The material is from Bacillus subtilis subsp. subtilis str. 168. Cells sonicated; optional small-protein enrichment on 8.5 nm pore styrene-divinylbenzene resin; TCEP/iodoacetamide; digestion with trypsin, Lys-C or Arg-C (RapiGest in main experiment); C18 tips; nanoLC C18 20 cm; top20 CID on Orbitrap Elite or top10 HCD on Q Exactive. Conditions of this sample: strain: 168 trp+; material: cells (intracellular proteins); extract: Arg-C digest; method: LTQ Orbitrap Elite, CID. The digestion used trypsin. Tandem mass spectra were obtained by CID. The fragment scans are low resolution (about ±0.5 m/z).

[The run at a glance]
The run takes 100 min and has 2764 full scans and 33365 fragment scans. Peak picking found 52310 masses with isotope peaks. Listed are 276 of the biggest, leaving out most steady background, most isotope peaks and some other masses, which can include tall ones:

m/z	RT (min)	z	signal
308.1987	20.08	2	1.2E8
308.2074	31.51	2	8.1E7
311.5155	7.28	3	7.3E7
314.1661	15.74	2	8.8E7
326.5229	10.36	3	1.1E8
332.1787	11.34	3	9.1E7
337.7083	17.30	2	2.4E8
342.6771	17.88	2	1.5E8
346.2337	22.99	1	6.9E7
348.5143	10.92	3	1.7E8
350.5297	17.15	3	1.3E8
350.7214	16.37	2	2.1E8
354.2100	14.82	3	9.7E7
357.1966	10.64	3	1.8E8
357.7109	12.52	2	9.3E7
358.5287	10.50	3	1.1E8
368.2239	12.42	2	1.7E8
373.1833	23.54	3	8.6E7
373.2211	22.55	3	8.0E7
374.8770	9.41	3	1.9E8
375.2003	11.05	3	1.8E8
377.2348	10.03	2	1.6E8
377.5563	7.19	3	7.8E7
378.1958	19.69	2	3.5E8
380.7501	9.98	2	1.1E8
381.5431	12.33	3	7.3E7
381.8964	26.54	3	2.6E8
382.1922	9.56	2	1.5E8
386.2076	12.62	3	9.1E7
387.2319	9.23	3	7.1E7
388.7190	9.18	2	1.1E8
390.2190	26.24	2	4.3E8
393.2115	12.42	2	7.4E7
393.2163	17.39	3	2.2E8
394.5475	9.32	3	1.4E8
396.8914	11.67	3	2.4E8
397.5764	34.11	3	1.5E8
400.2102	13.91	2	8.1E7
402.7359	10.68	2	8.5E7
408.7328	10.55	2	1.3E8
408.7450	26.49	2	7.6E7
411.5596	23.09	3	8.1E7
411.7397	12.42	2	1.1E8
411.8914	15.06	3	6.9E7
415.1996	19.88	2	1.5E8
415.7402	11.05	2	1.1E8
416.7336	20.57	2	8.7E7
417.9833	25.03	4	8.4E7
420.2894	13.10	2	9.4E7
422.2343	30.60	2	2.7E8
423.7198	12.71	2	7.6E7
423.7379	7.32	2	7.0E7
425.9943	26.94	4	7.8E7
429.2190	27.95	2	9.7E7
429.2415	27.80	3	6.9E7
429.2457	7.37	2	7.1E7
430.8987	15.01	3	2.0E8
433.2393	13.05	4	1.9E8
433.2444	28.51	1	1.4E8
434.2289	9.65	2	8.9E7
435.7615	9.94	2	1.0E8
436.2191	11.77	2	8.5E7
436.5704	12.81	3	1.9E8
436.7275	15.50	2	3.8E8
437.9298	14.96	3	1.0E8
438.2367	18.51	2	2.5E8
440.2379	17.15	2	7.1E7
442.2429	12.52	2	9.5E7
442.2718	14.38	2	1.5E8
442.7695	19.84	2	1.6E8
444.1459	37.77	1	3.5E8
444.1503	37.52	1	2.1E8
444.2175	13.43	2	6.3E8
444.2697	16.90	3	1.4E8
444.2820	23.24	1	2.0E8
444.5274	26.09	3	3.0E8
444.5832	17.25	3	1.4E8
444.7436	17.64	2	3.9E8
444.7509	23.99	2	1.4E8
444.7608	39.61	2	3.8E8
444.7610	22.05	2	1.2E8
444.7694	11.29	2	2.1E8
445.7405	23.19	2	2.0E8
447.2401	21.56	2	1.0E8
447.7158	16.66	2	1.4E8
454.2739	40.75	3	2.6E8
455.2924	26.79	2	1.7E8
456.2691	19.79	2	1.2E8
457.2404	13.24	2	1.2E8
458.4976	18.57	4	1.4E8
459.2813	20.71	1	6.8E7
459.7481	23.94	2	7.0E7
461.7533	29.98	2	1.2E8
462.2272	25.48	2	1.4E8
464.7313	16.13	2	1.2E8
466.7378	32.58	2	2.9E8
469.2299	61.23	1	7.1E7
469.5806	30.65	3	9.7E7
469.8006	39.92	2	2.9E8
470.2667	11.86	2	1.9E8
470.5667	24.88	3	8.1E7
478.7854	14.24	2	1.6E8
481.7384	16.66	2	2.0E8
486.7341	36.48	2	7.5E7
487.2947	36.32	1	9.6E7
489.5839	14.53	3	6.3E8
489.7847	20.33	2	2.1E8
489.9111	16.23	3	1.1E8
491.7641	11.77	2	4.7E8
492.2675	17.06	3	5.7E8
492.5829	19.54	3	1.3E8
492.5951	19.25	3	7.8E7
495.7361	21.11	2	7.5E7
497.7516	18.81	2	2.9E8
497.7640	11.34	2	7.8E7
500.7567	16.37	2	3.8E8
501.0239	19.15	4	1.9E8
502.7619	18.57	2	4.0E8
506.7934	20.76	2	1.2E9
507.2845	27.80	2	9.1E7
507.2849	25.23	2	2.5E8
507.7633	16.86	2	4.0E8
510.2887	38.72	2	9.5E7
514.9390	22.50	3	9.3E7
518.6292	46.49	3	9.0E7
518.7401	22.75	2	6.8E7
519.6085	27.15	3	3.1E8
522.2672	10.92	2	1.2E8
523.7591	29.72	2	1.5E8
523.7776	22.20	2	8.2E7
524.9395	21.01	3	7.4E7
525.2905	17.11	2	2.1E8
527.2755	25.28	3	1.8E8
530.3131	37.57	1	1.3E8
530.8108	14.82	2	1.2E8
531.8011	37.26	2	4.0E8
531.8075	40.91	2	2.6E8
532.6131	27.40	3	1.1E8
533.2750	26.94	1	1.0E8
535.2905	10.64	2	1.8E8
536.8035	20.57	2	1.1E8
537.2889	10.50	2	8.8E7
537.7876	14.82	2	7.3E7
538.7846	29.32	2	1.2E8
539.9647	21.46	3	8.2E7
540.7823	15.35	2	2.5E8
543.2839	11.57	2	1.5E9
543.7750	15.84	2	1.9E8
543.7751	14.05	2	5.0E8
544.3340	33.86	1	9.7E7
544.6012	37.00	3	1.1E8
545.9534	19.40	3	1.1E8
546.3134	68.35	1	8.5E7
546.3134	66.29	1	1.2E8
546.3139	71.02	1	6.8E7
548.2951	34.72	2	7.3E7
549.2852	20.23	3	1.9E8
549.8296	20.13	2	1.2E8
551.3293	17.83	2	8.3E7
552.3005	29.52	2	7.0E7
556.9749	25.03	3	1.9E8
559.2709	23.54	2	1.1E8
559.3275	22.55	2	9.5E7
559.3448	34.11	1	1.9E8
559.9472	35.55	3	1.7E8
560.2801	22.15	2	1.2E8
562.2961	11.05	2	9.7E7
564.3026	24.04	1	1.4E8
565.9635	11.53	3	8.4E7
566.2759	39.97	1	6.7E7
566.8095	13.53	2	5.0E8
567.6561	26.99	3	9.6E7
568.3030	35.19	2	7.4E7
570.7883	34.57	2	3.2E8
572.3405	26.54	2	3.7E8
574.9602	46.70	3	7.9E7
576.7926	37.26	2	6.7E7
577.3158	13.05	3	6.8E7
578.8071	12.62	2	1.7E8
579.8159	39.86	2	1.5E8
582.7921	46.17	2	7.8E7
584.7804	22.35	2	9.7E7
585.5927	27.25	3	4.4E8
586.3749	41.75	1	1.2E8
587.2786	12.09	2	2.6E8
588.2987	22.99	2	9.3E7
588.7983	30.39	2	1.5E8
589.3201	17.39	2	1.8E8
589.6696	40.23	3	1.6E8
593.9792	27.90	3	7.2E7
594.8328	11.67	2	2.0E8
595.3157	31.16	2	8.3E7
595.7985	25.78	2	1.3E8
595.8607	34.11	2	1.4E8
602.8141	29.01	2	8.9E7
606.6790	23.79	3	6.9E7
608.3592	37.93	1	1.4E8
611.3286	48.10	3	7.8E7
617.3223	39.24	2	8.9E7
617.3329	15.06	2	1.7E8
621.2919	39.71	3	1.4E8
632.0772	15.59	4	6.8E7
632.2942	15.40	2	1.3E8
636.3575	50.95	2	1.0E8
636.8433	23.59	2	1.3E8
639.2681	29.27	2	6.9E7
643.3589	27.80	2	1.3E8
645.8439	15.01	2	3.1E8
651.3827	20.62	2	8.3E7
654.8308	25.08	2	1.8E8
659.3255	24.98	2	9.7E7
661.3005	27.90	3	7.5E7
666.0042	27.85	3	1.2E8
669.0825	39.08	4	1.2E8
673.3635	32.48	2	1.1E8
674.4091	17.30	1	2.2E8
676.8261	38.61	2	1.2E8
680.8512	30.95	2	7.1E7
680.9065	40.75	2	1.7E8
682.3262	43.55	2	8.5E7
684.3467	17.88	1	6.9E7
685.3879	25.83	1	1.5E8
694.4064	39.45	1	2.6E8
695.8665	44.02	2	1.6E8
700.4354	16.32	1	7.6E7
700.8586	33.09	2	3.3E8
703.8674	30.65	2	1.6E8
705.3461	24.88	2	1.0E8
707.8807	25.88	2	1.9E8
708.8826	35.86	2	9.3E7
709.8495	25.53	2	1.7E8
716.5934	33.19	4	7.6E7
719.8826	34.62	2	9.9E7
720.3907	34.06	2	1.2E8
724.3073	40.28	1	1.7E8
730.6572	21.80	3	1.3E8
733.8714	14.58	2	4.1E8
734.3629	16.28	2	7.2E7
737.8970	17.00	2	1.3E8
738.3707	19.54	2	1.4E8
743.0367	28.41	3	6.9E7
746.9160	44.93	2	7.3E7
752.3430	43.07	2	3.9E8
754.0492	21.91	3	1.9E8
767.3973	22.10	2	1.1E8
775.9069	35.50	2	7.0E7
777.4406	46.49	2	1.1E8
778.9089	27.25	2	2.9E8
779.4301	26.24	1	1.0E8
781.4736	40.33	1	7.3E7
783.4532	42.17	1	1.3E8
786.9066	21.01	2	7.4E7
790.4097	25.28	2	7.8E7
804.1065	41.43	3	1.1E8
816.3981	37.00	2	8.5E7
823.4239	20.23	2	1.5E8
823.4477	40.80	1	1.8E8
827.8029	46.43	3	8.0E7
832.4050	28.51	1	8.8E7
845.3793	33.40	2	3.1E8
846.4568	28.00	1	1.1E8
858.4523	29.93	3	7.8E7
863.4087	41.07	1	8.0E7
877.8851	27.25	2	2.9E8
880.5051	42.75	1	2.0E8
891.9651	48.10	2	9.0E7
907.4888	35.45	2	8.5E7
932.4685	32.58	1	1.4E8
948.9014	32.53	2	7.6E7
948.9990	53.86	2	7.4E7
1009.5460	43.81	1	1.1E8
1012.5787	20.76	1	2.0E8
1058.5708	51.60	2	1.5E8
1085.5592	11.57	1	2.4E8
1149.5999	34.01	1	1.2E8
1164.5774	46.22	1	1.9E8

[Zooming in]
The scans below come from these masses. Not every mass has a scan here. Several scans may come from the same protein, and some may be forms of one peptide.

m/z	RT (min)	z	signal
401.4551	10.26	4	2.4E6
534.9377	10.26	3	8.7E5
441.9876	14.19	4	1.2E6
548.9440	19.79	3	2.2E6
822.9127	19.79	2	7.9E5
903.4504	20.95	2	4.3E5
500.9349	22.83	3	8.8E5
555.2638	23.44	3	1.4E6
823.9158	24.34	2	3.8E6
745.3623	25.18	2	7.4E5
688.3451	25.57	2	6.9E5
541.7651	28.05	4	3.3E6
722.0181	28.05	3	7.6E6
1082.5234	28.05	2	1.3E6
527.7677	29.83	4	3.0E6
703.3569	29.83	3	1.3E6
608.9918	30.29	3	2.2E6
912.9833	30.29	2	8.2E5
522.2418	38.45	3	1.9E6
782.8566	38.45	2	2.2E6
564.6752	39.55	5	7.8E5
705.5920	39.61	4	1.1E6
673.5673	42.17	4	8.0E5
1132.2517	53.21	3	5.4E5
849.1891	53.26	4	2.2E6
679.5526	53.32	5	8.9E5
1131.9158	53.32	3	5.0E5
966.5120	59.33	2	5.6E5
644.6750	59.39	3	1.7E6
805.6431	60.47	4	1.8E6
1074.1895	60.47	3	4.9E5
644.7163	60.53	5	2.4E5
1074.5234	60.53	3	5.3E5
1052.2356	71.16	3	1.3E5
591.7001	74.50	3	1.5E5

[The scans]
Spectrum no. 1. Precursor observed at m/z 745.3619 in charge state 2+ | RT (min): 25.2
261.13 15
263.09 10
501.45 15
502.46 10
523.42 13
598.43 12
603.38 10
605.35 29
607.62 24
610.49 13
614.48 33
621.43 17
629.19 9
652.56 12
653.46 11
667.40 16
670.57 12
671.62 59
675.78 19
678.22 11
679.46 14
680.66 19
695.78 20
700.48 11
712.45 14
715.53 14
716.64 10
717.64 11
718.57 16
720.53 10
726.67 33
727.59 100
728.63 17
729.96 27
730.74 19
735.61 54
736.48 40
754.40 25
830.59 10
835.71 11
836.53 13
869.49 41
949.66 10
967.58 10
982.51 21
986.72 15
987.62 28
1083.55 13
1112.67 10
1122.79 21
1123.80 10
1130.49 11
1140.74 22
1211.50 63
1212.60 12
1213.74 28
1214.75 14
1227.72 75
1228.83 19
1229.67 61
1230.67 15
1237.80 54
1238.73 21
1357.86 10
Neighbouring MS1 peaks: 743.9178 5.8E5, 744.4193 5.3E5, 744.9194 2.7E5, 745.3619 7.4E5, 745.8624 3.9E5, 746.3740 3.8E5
Assigned peaks: 261.13 (y2), 523.42 (y4), 610.49 (y5), 667.40 (y6), 754.40 (y7), 869.49 (y8), 982.51 (y9), 1083.55 (y10), 1140.74 (y11), 1227.72 (y12), 614.48 (y12²⁺), 263.09 (b2), 621.43 (b6), 967.58 (b10), 1130.49 (b11), 1229.67 (b12), 1357.86 (b13), 679.46 (b13²⁺), 603.38 (b6-H2O), 1112.67 (b11-H2O), 1228.83 (y12 iso1), 1230.67 (b12 iso1)
Candidate peptides:
1) VYSGTLDSGSYVKN (confident)

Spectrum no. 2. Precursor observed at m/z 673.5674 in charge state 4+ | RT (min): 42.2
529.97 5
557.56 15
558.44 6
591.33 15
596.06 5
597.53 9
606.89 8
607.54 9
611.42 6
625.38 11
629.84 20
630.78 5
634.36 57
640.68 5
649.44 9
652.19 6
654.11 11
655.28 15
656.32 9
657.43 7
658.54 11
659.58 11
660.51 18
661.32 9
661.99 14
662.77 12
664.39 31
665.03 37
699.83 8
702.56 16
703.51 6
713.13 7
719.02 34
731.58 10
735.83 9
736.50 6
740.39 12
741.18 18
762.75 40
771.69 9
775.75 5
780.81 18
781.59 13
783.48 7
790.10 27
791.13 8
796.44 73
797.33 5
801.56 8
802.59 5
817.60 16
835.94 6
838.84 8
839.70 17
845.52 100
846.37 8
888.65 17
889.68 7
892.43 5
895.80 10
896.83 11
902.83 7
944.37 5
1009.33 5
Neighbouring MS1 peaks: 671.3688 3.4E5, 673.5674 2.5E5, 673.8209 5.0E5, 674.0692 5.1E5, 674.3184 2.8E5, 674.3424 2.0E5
Assigned peaks: 702.56 (y6), 801.56 (y7), 888.65 (y8), 557.56 (y10²⁺), 606.89 (y11²⁺), 735.83 (y13²⁺), 817.60 (y14²⁺), 719.02 (y18³⁺), 762.75 (y19³⁺), 796.44 (y20³⁺), 845.52 (y21³⁺), 740.39 (b12²⁺), 790.10 (b13²⁺), 664.39 (b17³⁺), 783.48 (y7-H2O), 703.51 (y6 iso1), 889.68 (y8 iso1)
Candidate peptides:
1) GTFTMHMDHYEEVPKSVAEEIIK (confident)

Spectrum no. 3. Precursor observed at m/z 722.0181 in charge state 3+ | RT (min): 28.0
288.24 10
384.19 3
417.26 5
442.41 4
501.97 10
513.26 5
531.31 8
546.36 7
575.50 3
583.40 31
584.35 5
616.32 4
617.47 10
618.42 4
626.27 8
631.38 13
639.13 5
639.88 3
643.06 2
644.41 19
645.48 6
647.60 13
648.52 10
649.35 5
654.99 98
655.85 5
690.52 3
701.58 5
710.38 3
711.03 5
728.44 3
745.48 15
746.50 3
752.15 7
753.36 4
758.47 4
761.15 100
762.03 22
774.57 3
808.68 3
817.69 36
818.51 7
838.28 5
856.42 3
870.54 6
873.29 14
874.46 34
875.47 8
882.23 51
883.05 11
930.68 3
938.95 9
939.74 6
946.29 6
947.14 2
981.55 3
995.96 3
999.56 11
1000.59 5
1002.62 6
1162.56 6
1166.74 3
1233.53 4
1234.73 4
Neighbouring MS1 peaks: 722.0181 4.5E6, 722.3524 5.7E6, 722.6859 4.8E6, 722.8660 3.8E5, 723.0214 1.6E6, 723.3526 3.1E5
Assigned peaks: 288.24 (y2), 417.26 (y3), 546.36 (y4), 617.47 (y5), 745.48 (y6), 874.46 (y7), 1002.62 (y8), 583.40 (y9²⁺), 647.60 (y10²⁺), 761.15 (y12²⁺), 817.69 (y13²⁺), 882.23 (y14²⁺), 946.29 (y15²⁺), 631.38 (y15³⁺), 654.99 (y16³⁺), 531.31 (b5), 644.41 (b6), 870.54 (b8), 999.56 (b9), 1162.56 (b10), 710.38 (b12²⁺), 774.57 (b13²⁺), 938.95 (b16²⁺), 728.44 (y6-NH3), 513.26 (b5-H2O), 501.97 (y8²⁺ or y12-H2O³⁺), 873.29 (y14-H2O²⁺ or y14-NH3²⁺), 618.42 (y5 iso1), 645.48 (b6 iso1), 746.50 (y6 iso1), 875.47 (y7 iso1), 1000.59 (b9 iso1)
Candidate peptides:
1) SDAKEIPEEYKEQAEELR (confident)

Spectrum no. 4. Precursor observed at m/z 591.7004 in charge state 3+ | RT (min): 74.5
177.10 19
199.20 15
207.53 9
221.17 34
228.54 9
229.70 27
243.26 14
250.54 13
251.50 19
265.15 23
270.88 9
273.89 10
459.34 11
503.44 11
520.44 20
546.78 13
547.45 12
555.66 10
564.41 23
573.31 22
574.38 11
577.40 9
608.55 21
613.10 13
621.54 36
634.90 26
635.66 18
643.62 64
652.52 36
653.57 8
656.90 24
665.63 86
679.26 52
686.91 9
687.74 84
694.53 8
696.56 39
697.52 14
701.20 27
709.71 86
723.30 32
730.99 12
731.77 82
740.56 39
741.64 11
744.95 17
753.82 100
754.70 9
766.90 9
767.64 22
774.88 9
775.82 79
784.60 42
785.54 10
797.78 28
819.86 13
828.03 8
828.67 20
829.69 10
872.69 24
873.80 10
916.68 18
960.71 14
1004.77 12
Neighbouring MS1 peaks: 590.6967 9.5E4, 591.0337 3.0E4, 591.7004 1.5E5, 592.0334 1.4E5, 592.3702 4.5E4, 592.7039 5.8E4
Assigned peaks: nothing assigned
Candidate peptides: none found

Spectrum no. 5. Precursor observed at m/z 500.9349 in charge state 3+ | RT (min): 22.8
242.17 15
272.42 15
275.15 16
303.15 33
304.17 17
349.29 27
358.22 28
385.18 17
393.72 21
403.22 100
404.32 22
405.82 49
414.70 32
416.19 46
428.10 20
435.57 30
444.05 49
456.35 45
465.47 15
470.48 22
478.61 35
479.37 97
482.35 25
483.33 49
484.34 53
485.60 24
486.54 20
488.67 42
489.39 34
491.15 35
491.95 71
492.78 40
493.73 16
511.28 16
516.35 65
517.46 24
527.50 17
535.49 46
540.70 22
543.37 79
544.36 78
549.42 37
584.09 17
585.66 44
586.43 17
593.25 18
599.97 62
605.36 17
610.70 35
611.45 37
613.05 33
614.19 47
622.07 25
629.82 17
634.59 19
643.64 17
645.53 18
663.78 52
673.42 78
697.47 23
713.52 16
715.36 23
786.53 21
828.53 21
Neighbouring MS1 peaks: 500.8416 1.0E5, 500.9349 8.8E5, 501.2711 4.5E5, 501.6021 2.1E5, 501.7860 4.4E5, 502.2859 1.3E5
Assigned peaks: 303.15 (y2), 416.19 (y3), 673.42 (y5), 786.53 (y6), 393.72 (y6²⁺), 444.05 (y7²⁺), 275.15 (b2), 715.36 (b6), 358.22 (b6²⁺), 828.53 (b7), 414.70 (b7²⁺), 479.37 (b8²⁺), 543.37 (b9²⁺), 599.97 (b10²⁺), 663.78 (b11²⁺), 349.29 (b6-H2O²⁺), 614.19 (b5 or y10²⁺)
Candidate peptides:
1) HHPEITLEQIQR (confident)

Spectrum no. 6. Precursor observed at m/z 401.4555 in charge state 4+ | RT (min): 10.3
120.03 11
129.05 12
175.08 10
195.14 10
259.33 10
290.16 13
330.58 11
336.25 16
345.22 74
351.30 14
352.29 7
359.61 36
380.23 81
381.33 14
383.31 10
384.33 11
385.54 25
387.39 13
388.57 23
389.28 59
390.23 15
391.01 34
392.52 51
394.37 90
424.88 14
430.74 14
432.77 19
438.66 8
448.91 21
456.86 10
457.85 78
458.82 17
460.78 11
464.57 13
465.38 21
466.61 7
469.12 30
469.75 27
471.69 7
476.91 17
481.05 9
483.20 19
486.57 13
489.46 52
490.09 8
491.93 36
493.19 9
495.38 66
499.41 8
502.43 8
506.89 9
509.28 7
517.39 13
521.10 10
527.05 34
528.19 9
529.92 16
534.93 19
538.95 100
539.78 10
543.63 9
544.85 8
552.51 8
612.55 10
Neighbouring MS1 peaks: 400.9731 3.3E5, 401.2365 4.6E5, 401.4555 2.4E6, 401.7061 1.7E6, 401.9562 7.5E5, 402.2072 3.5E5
Assigned peaks: 175.08 (y1), 290.16 (y2), 389.28 (y3), 517.39 (y4), 345.22 (y6²⁺), 495.38 (y9²⁺), 538.95 (y10²⁺), 359.61 (y10³⁺), 612.55 (y11²⁺), 489.46 (y15³⁺), 195.14 (b2), 380.23 (b5), 336.25 (b8²⁺), 457.85 (b10²⁺), 493.19 (b11²⁺), 438.66 (b14³⁺), 509.28 (b6-H2O), 120.03 (imm. F), 381.33 (b5 iso1), 390.23 (y3 iso1)
Candidate peptides:
1) HGGGAFSGKDATKVDR (confident)

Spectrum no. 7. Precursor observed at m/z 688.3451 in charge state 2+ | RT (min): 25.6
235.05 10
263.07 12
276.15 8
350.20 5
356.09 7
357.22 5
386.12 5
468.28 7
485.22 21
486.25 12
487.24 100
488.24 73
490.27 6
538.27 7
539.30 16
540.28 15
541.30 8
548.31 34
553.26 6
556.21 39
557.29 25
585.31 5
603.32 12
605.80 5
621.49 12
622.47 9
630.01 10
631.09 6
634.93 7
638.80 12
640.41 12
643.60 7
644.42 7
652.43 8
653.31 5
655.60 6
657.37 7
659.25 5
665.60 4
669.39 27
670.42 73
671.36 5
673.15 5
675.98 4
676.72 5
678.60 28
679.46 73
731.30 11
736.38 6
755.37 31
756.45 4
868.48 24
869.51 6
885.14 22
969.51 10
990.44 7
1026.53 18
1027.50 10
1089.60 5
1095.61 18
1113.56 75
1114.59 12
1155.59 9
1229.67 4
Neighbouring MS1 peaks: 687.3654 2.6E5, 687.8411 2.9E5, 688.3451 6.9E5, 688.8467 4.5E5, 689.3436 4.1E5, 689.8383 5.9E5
Against scan 1, this peptide measures about 114.03 Da lighter. Shared peaks include that scan's b2, b6 and b12. Moved by the same mass: that scan's y6 to 553.26 (y5 here), y7 to 640.41 (y6 here), y8 to 755.37 (y7 here), y9 to 868.48 (y8 here), y10 to 969.51 (y9 here).
Assigned peaks: 553.26 (y5), 640.41 (y6), 755.37 (y7), 868.48 (y8), 969.51 (y9), 485.22 (y9²⁺), 1026.53 (y10), 1113.56 (y11), 638.80 (y12²⁺), 263.07 (b2), 350.20 (b3), 621.49 (b6), 736.38 (b7), 1229.67 (b12), 1095.61 (y11-H2O), 548.31 (y11-H2O²⁺), 630.01 (y12-H2O²⁺), 490.27 (b5-H2O), 603.32 (b6-H2O), 235.05 (a2), 679.46 (parent-H2O²⁺), 756.45 (y7 iso1), 869.51 (y8 iso1), 1027.50 (y10 iso1), 1114.59 (y11 iso1)
Candidate peptides:
1) VYSGTLDSGSYVK (confident)

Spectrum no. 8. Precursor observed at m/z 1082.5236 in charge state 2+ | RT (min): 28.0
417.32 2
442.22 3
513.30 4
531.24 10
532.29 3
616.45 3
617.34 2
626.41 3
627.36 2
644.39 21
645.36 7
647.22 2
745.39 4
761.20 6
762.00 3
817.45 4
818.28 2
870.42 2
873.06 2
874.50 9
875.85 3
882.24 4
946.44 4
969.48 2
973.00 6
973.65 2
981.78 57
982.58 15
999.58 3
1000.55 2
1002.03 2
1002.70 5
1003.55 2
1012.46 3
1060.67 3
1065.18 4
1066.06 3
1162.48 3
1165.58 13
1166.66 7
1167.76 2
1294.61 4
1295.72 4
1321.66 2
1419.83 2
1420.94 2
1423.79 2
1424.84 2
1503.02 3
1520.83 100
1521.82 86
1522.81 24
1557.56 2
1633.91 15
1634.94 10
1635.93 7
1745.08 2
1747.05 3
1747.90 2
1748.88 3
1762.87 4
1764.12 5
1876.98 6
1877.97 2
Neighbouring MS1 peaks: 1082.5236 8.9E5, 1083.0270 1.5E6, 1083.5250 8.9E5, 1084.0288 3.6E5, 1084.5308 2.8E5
The same neutral mass as scan 3, in a different charge state and at about the same time. Shared peaks include that scan's b10, y3, y5, y6, y7, y8, y13²⁺ and y14²⁺.
Assigned peaks: 417.32 (y3), 617.34 (y5), 745.39 (y6), 874.50 (y7), 1002.70 (y8), 1165.58 (y9), 1294.61 (y10), 1423.79 (y11), 1520.83 (y12), 1633.91 (y13), 817.45 (y13²⁺), 1762.87 (y14), 882.24 (y14²⁺), 981.78 (y16²⁺), 531.24 (b5), 644.39 (b6), 870.42 (b8), 999.58 (b9), 1162.48 (b10), 1419.83 (b12), 1747.90 (b15), 1876.98 (b16), 513.30 (b5-H2O), 626.41 (b6-H2O), 616.45 (a6), 532.29 (b5 iso1), 645.36 (b6 iso1), 1000.55 (b9 iso1), 1003.55 (y8 iso1), 1166.66 (y9 iso1), 1424.84 (y11 iso1), 1521.82 (y12 iso1), 1634.94 (y13 iso1), 1748.88 (b15 iso1), 1877.97 (b16 iso1)
Candidate peptides:
1) SDAKEIPEEYKEQAEELR (confident)

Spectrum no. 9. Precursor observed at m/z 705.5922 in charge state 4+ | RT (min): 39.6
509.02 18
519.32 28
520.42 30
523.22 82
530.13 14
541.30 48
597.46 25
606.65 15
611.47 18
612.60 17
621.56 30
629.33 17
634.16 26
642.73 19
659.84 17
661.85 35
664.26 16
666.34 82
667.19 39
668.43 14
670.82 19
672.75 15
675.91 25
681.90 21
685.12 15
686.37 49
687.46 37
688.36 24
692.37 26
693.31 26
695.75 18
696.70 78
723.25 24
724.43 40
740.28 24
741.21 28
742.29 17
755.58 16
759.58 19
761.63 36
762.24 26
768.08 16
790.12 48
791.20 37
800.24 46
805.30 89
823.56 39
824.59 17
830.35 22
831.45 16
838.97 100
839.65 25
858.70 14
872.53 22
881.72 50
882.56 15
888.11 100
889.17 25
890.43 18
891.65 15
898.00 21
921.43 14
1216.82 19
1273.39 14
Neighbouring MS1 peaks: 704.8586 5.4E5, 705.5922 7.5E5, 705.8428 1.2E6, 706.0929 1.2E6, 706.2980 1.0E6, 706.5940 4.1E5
Compared with scan 2, the neutral mass is about 128.10 Da heavier. Recurring here: that scan's b12²⁺ and b13²⁺. Shifted by that mass, divided by the ion's charge: scan 2's y6 to 830.35 (y7 here), y10²⁺ to 621.56 (y11²⁺ here), y11²⁺ to 670.82 (y12²⁺ here), y13²⁺ to 800.24 (y14²⁺ here), y14²⁺ to 881.72 (y15²⁺ here).
Assigned peaks: 759.58 (y6), 830.35 (y7), 509.02 (y9²⁺), 621.56 (y11²⁺), 670.82 (y12²⁺), 800.24 (y14²⁺), 881.72 (y15²⁺), 761.63 (y19³⁺), 805.30 (y20³⁺), 888.11 (y22³⁺), 921.43 (b8), 611.47 (b10²⁺), 675.91 (b11²⁺), 740.28 (b12²⁺), 790.12 (b13²⁺), 1216.82 (b21²⁺), 1273.39 (b22²⁺)
Candidate peptides:
1) GTFTMHMDHYEEVPKSVAEEIIKK (confident)

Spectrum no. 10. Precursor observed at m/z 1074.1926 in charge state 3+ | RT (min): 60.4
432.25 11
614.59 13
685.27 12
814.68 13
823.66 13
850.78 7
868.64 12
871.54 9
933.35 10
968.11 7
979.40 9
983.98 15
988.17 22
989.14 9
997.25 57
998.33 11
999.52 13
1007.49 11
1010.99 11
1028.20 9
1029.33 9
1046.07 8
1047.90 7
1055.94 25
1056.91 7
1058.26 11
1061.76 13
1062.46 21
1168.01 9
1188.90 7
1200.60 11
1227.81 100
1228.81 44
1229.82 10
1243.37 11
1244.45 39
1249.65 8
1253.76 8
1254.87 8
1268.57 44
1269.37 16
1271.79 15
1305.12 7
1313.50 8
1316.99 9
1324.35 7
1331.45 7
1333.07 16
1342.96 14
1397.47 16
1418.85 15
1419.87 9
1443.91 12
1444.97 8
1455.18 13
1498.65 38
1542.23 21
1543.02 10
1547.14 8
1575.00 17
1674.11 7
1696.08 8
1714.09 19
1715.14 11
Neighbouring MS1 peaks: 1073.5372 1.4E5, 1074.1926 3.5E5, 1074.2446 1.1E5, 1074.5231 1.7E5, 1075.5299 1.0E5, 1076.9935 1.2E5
Assigned peaks: 868.64 (y7), 1227.81 (y10), 614.59 (y10²⁺), 1342.96 (y11), 1443.91 (y12), 1575.00 (y13), 1674.11 (y14), 1010.99 (y17²⁺), 1268.57 (y22²⁺), 1333.07 (y23²⁺), 1397.47 (y24²⁺), 1455.18 (y25²⁺), 1498.65 (y26²⁺), 1542.23 (y27²⁺), 1200.60 (b11), 1271.79 (b12), 1418.85 (b13), 823.66 (b15²⁺), 997.25 (b18²⁺), 850.78 (y7-H2O), 1058.26 (y18-H2O²⁺), 1253.76 (b12-H2O), 814.68 (b15-H2O²⁺), 988.17 (b18-H2O²⁺), 1316.99 (b24-H2O²⁺), 999.52 (y26³⁺ or b9-NH3), 1228.81 (y10 iso1), 1254.87 (b12-H2O iso1), 1419.87 (b13 iso1), 1444.97 (y12 iso1)
Candidate peptides:
1) HSSDEEPFSALAFKVMTDPYVGKLTFFR selected as M+1 (confident)

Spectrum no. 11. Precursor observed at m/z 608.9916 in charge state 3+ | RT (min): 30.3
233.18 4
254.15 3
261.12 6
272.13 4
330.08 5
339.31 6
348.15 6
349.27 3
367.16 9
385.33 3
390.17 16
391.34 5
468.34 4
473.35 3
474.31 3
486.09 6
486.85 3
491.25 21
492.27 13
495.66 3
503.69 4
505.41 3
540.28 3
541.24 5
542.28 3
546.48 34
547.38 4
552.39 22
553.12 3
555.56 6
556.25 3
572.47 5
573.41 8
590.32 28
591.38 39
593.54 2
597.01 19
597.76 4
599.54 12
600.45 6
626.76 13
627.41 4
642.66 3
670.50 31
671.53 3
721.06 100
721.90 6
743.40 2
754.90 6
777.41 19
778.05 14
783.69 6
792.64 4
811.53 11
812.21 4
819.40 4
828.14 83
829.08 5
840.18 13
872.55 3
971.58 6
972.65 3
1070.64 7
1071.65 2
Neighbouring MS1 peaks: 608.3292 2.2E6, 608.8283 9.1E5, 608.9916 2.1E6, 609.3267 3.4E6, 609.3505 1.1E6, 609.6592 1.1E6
Assigned peaks: 591.38 (y10²⁺), 626.76 (y11²⁺), 670.50 (y12²⁺), 721.06 (y13²⁺), 777.41 (y14²⁺), 828.14 (y15²⁺), 552.39 (y15³⁺), 590.32 (y16³⁺), 272.13 (b3), 385.33 (b4), 573.41 (b6), 254.15 (b3-H2O), 367.16 (b4-H2O), 468.34 (b5-H2O)
Candidate peptides:
1) GITITSAATTAQWKGYR (confident)

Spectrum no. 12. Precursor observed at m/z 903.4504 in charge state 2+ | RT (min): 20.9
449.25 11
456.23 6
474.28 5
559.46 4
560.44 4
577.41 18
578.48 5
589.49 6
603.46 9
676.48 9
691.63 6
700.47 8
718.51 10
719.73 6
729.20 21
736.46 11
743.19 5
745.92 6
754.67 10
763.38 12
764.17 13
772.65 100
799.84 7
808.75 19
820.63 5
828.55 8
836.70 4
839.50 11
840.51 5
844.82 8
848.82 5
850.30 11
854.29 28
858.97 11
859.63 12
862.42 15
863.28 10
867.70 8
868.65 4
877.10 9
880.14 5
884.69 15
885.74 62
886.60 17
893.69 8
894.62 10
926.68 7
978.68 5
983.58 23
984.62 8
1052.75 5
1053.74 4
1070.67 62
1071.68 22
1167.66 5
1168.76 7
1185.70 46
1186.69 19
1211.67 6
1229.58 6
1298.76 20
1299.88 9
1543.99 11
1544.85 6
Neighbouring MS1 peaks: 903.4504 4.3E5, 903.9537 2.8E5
Relative to scan 1, this peptide measures about 316.18 Da heavier. Shared peaks include that scan's b12. Shifted by that mass: scan 1's y2 to 577.41 (y5 here), y4 to 839.50 (y7 here), y5 to 926.68 (y8 here), y6 to 983.58 (y9 here), y7 to 1070.67 (y10 here).
Assigned peaks: 449.25 (y4), 577.41 (y5), 676.48 (y6), 839.50 (y7), 926.68 (y8), 983.58 (y9), 1070.67 (y10), 1185.70 (y11), 1298.76 (y12), 700.47 (y13²⁺), 729.20 (y14²⁺), 1543.99 (y15), 772.65 (y15²⁺), 854.29 (y16²⁺), 736.46 (b7), 1229.58 (b12), 559.46 (y5-H2O), 1052.75 (y10-H2O), 1167.66 (y11-H2O), 1168.76 (y11-NH3), 603.46 (b6-H2O), 718.51 (b7-H2O), 862.42 (b9-H2O), 1211.67 (b12-H2O), 894.62 (parent-H2O²⁺), 578.48 (y5 iso1), 840.51 (y7 iso1), 863.28 (b9-H2O iso1), 984.62 (y9 iso1), 1053.74 (y10-H2O iso1), 1071.68 (y10 iso1), 1186.69 (y11 iso1), 1299.88 (y12 iso1), 1544.85 (y15 iso1)
Candidate peptides:
1) VYSGTLDSGSYVKNSTK (confident)

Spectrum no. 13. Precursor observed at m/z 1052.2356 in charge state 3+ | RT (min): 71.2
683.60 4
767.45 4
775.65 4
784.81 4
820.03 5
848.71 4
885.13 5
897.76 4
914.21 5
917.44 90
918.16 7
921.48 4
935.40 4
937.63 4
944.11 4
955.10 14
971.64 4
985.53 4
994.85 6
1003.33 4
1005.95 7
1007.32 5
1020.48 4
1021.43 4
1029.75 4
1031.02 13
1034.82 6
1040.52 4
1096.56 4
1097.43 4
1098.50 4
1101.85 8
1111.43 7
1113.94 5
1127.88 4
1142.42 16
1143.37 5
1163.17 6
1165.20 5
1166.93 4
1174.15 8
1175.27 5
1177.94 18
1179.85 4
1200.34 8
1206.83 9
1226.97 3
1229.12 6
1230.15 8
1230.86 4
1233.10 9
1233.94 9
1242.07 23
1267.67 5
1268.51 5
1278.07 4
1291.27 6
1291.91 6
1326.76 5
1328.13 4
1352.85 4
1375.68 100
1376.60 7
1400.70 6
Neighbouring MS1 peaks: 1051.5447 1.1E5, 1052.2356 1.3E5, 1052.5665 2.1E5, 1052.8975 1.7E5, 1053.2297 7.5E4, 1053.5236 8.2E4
Assigned peaks: 1142.42 (y22²⁺), 1242.07 (y24²⁺), 1326.76 (y26²⁺), 1375.68 (y27²⁺), 917.44 (y27³⁺), 955.10 (y28³⁺), 1177.94 (y23²⁺ or b23²⁺), 1233.10 (y24-H2O²⁺ or y24-NH3²⁺)
Candidate peptides:
1) EYIPAVQAGLEDALENGVLAGFPLIDIKAK (fairly confident)

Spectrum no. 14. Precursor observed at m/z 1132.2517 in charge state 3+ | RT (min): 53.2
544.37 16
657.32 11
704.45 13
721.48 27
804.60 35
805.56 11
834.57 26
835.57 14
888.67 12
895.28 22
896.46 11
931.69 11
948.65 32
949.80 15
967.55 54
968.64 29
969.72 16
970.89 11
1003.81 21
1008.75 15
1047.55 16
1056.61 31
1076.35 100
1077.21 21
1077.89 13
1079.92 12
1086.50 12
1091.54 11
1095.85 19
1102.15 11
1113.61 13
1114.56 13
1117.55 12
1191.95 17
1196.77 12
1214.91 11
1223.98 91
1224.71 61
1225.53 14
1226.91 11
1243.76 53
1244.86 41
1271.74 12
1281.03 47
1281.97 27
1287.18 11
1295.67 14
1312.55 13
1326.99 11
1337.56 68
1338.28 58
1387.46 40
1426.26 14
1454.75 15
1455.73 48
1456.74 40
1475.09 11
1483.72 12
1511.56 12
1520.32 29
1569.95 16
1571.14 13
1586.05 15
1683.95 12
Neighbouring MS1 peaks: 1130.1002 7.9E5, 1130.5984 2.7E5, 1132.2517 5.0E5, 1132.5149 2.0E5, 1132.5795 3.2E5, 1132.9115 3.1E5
Assigned peaks: 544.37 (y5), 657.32 (y6), 804.60 (y7), 967.55 (y8), 1095.85 (y9), 1196.77 (y10), 1454.75 (y12), 1569.95 (y13), 1076.35 (y18²⁺), 1223.98 (y21²⁺), 1281.03 (y22²⁺), 1337.56 (y23²⁺), 1387.46 (y24²⁺), 1455.73 (y25²⁺), 1520.32 (y26²⁺), 1056.61 (y27³⁺), 721.48 (b6), 834.57 (b7), 1426.26 (b24²⁺), 1483.72 (b25²⁺), 1511.56 (y26-H2O²⁺), 704.45 (b6-NH3), 931.69 (b8-H2O), 1214.91 (b21²⁺ or y21-H2O²⁺), 805.56 (y7 iso1), 835.57 (b7 iso1), 968.64 (y8 iso1), 1571.14 (y13 iso1)
Candidate peptides:
1) NIKEHVIN[Deamidated]PVVPEELIDEETKYFINPTGR (doubtful)

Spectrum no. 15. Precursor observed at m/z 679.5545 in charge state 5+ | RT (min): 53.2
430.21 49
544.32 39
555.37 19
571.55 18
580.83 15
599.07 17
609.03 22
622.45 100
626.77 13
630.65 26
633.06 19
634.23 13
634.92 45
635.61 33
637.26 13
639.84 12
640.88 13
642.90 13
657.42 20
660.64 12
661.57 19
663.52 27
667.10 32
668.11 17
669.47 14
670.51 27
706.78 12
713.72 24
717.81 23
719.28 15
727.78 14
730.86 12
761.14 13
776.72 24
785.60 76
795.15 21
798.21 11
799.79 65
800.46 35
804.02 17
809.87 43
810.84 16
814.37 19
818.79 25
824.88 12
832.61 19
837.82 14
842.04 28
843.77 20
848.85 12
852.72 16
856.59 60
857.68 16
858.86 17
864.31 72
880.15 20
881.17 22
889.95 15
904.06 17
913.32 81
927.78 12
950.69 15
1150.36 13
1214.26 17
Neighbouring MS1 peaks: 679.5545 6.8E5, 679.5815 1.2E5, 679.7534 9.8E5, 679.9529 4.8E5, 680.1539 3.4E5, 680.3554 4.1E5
Assigned peaks: 430.21 (y4), 544.32 (y5), 657.42 (y6), 599.07 (y10²⁺), 663.52 (y11²⁺), 785.60 (y13²⁺), 842.04 (y14²⁺), 799.79 (b14²⁺), 856.59 (b15²⁺), 1150.36 (b20²⁺), 1214.26 (b21²⁺), 809.87 (b21³⁺), 864.31 (b22³⁺), 622.45 (b5 or b11²⁺), 913.32 (b16²⁺ or b23³⁺)
Candidate peptides:
1) NIKEHVINPVVPEELIDEETKYFINPTGR (confident)

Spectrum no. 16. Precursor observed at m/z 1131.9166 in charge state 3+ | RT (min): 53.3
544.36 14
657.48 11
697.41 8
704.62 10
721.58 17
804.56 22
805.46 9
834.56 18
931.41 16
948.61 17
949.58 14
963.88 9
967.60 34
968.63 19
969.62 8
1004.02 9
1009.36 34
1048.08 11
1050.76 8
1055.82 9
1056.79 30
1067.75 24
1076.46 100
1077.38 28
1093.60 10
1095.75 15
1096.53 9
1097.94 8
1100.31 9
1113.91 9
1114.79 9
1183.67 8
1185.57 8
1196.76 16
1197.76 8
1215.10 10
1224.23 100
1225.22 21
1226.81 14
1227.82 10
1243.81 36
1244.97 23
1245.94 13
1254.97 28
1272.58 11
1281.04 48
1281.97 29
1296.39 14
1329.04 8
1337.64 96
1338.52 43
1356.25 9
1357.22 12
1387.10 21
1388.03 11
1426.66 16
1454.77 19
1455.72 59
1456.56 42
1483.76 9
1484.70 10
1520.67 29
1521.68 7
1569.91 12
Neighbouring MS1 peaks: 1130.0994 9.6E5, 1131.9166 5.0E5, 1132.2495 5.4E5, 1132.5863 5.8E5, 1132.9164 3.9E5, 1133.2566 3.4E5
Assigned peaks: 544.36 (y5), 657.48 (y6), 804.56 (y7), 967.60 (y8), 1095.75 (y9), 1196.76 (y10), 1454.77 (y12), 1569.91 (y13), 1076.46 (y18²⁺), 1281.04 (y22²⁺), 1337.64 (y23²⁺), 1387.10 (y24²⁺), 1455.72 (y25²⁺), 721.58 (b6), 834.56 (b7), 948.61 (b8), 1243.81 (b11), 1226.81 (b11-NH3), 805.46 (y7 iso1), 968.63 (y8 iso1), 1197.76 (y10 iso1), 1227.82 (b11-NH3 iso1), 1244.97 (b11 iso1)
Candidate peptides:
1) NIKEHVINPVVPEELIDEETKYFINPTGR (confident)

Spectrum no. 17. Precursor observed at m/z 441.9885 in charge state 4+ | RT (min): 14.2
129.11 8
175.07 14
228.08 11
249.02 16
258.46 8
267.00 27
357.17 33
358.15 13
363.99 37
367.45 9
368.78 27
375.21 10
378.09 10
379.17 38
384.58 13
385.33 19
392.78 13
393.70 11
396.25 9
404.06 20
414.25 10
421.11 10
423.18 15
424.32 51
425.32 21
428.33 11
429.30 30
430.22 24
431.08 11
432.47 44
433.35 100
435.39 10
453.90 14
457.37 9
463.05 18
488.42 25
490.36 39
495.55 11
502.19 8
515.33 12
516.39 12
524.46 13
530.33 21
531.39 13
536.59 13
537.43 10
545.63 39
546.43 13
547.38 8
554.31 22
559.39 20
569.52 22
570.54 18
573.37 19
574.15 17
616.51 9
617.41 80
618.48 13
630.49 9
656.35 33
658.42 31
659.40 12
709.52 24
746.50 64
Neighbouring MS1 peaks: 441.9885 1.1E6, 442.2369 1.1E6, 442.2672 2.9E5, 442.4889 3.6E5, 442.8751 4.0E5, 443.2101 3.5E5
Assigned peaks: 175.07 (y1), 379.17 (y3), 516.39 (y4), 573.37 (y5), 490.36 (y9²⁺), 554.31 (y10²⁺), 530.33 (b4), 658.42 (b5), 515.33 (b9²⁺), 129.11 (a1), 659.40 (b5 iso1)
Candidate peptides:
1) RPIYKQTAAYGHFGR (confident)

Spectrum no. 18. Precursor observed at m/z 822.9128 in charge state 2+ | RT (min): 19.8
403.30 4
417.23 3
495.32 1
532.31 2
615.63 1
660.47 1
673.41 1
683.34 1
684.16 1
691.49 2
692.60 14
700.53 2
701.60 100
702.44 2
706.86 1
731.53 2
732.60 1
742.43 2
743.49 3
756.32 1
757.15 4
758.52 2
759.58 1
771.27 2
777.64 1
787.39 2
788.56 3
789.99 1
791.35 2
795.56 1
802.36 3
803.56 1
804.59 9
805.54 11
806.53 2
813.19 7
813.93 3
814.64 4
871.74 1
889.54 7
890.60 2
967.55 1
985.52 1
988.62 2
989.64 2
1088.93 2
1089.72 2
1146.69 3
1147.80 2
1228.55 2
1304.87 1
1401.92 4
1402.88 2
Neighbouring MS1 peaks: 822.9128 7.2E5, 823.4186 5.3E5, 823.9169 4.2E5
Assigned peaks: 417.23 (y3), 731.53 (y6), 802.36 (y7), 889.54 (y8), 988.62 (y9), 1146.69 (y11), 1401.92 (y14), 701.60 (y14²⁺), 1228.55 (b13), 692.60 (y14-H2O²⁺), 757.15 (y15-H2O²⁺), 813.93 (parent-H2O²⁺), 732.60 (y6 iso1), 890.60 (y8 iso1), 989.64 (y9 iso1), 1147.80 (y11 iso1), 1402.88 (y14 iso1)
Candidate peptides:
1) NEPGTGTVSAAKDLER (confident)

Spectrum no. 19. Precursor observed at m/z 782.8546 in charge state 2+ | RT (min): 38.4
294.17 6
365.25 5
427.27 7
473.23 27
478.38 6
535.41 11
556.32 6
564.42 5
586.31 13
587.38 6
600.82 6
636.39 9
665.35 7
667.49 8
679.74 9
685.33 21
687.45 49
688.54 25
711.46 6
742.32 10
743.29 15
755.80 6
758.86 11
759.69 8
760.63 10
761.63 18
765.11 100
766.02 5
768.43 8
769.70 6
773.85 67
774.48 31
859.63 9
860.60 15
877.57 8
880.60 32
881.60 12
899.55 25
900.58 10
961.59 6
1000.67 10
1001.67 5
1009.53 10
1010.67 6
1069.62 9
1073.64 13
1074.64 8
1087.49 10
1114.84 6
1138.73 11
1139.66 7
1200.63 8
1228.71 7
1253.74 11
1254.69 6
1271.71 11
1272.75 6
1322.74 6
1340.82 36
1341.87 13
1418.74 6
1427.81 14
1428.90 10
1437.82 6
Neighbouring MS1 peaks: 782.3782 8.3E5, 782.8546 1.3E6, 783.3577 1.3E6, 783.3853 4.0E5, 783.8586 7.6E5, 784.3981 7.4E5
Assigned peaks: 365.25 (y3), 478.38 (y4), 880.60 (y8), 1009.53 (y9), 1138.73 (y10), 1253.74 (y11), 1340.82 (y12), 1427.81 (y13), 427.27 (b4), 556.32 (b5), 685.33 (b6), 1087.49 (b10), 1200.63 (b11), 1271.71 (b12), 1418.74 (b13), 1322.74 (y12-H2O), 667.49 (b6-H2O), 1069.62 (b10-H2O), 636.39 (y6 or b12²⁺), 773.85 (parent-H2O²⁺), 881.60 (y8 iso1), 1010.67 (y9 iso1), 1139.66 (y10 iso1), 1272.75 (b12 iso1), 1341.87 (y12 iso1), 1428.90 (y13 iso1)
Candidate peptides:
1) HSSDEEPFSALAFK (confident)

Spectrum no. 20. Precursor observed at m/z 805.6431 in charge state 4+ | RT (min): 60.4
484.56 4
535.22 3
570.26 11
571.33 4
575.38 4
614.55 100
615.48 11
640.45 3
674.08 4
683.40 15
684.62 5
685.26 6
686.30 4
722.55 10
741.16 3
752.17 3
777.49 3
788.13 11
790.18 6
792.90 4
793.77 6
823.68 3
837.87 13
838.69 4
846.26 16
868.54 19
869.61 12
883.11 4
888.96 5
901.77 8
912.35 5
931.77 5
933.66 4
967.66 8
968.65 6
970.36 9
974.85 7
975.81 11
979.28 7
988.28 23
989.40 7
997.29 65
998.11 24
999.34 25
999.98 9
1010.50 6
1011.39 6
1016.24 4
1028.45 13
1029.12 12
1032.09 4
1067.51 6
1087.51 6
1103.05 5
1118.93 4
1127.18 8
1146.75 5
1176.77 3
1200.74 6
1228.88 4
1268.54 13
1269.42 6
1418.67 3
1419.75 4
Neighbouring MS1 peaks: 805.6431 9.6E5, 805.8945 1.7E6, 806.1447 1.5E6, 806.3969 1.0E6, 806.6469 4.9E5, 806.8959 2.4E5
Against scan 19, this peptide measures about 1654.85 Da heavier. Shared peaks include that scan's b6, b10 and b13.
Assigned peaks: 570.26 (y4), 683.40 (y5), 868.54 (y7), 967.66 (y8), 614.55 (y10²⁺), 722.55 (y12²⁺), 788.13 (y13²⁺), 837.87 (y14²⁺), 901.77 (y15²⁺), 1268.54 (y22²⁺), 970.36 (y25³⁺), 1028.45 (y27³⁺), 685.26 (b6), 1087.51 (b10), 1418.67 (b13), 997.29 (b18²⁺), 1127.18 (b20²⁺), 1176.77 (b21²⁺), 999.34 (y26³⁺ or b9-NH3), 571.33 (y4 iso1), 686.30 (b6 iso1), 869.61 (y7 iso1), 968.65 (y8 iso1)
Candidate peptides:
1) HSSDEEPFSALAFKVMTDPYVGKLTFFR (confident)

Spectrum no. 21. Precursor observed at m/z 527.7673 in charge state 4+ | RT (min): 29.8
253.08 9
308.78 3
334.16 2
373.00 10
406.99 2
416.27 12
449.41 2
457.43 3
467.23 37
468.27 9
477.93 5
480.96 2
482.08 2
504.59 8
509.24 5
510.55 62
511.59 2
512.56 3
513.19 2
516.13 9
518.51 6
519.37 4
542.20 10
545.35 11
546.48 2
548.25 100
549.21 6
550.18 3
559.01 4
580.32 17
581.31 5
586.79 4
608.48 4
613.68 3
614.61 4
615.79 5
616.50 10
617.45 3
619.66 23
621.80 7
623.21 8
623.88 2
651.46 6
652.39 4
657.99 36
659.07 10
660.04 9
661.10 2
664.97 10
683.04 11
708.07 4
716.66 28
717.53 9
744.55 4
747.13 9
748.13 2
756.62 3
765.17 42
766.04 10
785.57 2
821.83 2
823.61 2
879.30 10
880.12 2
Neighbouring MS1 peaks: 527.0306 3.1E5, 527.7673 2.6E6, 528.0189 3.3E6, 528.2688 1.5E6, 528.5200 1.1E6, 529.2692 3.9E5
Assigned peaks: 416.27 (y3), 545.35 (y4), 744.55 (y6), 480.96 (y8²⁺), 623.21 (y10²⁺), 716.66 (y11²⁺), 765.17 (y12²⁺), 510.55 (y12³⁺), 548.25 (y13³⁺), 879.30 (y14²⁺), 619.66 (y15³⁺), 657.99 (y16³⁺), 253.08 (b2), 467.23 (b4), 580.32 (b5), 683.04 (b11²⁺), 747.13 (b12²⁺), 334.16 (b3-H2O), 373.00 (y6²⁺ or y9³⁺), 616.50 (y5 or b10-H2O²⁺), 468.27 (b4 iso1), 546.48 (y4 iso1), 581.31 (b5 iso1)
Candidate peptides:
1) HDVDLPWERTDKAEQLR (confident)

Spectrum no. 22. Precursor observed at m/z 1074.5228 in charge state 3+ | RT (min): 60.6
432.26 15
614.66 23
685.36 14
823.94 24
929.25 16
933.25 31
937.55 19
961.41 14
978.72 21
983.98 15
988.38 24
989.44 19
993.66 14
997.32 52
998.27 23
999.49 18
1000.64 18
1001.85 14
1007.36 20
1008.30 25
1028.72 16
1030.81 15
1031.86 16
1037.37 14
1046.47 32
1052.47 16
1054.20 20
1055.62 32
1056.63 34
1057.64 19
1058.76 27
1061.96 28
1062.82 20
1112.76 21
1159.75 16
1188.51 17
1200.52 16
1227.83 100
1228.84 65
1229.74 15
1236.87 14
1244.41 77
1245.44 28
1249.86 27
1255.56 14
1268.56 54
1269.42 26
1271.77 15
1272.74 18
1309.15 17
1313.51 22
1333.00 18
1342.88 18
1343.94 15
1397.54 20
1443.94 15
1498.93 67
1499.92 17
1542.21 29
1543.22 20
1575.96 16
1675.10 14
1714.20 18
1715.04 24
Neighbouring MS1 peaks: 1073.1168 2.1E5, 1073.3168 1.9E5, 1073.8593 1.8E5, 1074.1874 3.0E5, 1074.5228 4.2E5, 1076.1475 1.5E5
Assigned peaks: 1227.83 (y10), 1342.88 (y11), 1443.94 (y12), 1268.56 (y22²⁺), 1333.00 (y23²⁺), 1397.54 (y24²⁺), 1542.21 (y27²⁺), 685.36 (b6), 929.25 (b8), 1200.52 (b11), 997.32 (b18²⁺), 1228.84 (y10 iso1), 1343.94 (y11 iso1)
Candidate peptides:
1) HSSDEEPFSALAFKVMTDPYVGKLTFFR selected as M+2 (leaning)

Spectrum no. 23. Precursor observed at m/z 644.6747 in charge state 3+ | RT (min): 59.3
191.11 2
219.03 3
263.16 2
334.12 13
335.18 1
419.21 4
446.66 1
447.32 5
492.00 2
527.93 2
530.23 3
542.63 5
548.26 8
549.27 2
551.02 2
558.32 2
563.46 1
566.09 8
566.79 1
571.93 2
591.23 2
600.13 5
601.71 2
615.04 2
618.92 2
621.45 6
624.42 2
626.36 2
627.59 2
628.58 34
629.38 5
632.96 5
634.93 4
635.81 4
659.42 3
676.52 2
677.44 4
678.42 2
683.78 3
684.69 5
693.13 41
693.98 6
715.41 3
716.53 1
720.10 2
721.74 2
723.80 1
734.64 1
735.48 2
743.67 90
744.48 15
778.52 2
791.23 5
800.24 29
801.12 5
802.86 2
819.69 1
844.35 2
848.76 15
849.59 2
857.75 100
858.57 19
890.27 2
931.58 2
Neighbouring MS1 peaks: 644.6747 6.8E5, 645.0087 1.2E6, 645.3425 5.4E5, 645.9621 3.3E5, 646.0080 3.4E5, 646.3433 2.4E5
Assigned peaks: 542.63 (y10²⁺), 600.13 (y11²⁺), 628.58 (y12²⁺), 693.13 (y13²⁺), 743.67 (y14²⁺), 800.24 (y15²⁺), 857.75 (y16²⁺), 219.03 (b2), 334.12 (b3), 447.32 (b4), 548.26 (b5), 677.44 (b6), 848.76 (y16-H2O²⁺), 530.23 (b5-H2O), 659.42 (b6-H2O), 191.11 (a2), 549.27 (b5 iso1), 678.42 (b6 iso1)
Candidate peptides:
1) AFDLTEGDTPIAEALKKL (confident)

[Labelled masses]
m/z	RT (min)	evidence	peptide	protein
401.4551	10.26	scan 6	HGGGAFSGKDATKVDR	metK
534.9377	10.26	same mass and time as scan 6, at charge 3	HGGGAFSGKDATKVDR	metK
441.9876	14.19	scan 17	RPIYKQTAAYGHFGR	metK
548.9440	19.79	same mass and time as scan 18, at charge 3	NEPGTGTVSAAKDLER	yhfK
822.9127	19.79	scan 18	NEPGTGTVSAAKDLER	yhfK
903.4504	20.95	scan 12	VYSGTLDSGSYVKNSTK	fusA
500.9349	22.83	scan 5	HHPEITLEQIQR	metK
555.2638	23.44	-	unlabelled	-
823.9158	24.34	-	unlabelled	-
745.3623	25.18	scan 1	VYSGTLDSGSYVKN	fusA
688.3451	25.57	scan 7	VYSGTLDSGSYVK	fusA
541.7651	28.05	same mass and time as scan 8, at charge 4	SDAKEIPEEYKEQAEELR	fusA
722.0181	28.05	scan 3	SDAKEIPEEYKEQAEELR	fusA
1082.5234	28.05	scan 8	SDAKEIPEEYKEQAEELR	fusA
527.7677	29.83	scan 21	HDVDLPWERTDKAEQLR	metK
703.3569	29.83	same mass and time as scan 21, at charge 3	HDVDLPWERTDKAEQLR	metK
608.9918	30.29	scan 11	GITITSAATTAQWKGYR	fusA
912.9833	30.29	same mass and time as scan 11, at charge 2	GITITSAATTAQWKGYR	fusA
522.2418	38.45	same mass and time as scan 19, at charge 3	HSSDEEPFSALAFK	fusA
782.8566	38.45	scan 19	HSSDEEPFSALAFK	fusA
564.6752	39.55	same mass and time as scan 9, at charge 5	GTFTMHMDHYEEVPKSVAEEIIKK	fusA
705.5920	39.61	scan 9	GTFTMHMDHYEEVPKSVAEEIIKK	fusA
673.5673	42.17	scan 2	GTFTMHMDHYEEVPKSVAEEIIK	fusA
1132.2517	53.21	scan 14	NIKEHVIN[Deamidated]PVVPEELIDEETKYFINPTGR (only a guess)	metK, if the peptide is right
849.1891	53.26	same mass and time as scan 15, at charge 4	NIKEHVINPVVPEELIDEETKYFINPTGR	metK
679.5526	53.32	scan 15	NIKEHVINPVVPEELIDEETKYFINPTGR	metK
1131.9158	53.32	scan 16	NIKEHVINPVVPEELIDEETKYFINPTGR	metK
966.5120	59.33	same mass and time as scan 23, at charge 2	AFDLTEGDTPIAEALKKL	yhfK
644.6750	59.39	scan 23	AFDLTEGDTPIAEALKKL	yhfK
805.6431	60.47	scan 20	HSSDEEPFSALAFKVMTDPYVGKLTFFR	fusA
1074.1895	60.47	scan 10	HSSDEEPFSALAFKVMTDPYVGKLTFFR selected as M+1	fusA
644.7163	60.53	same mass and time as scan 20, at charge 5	HSSDEEPFSALAFKVMTDPYVGKLTFFR	fusA
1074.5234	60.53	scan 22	HSSDEEPFSALAFKVMTDPYVGKLTFFR selected as M+2 (uncertain)	fusA, if the peptide is right
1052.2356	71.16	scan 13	EYIPAVQAGLEDALENGVLAGFPLIDIKAK	fusA
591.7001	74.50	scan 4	unlabelled	-

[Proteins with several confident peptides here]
- Scans 1, 2, 3, 7, 8, 9, 10, 11, 12, 13, 19 and 20: 10 peptides of Elongation factor G (fusA, P80868). These scans cover residues 60-76, 194-211, 301-345, 535-564 and 665-688 of its 692 residues. Scan 22 may belong here too.
- Scans 5, 6, 15, 16, 17 and 21: 5 peptides of S-adenosylmethionine synthase (metK, P54419). These scans cover residues 204-244, 272-287 and 363-394 of its 400 residues. Scan 14 may belong here too.
- Scans 18 and 23: 2 peptides of Uncharacterized sugar epimerase YhfK (yhfK, O07609). These scans cover residues 157-172 and 197-214 of its 214 residues.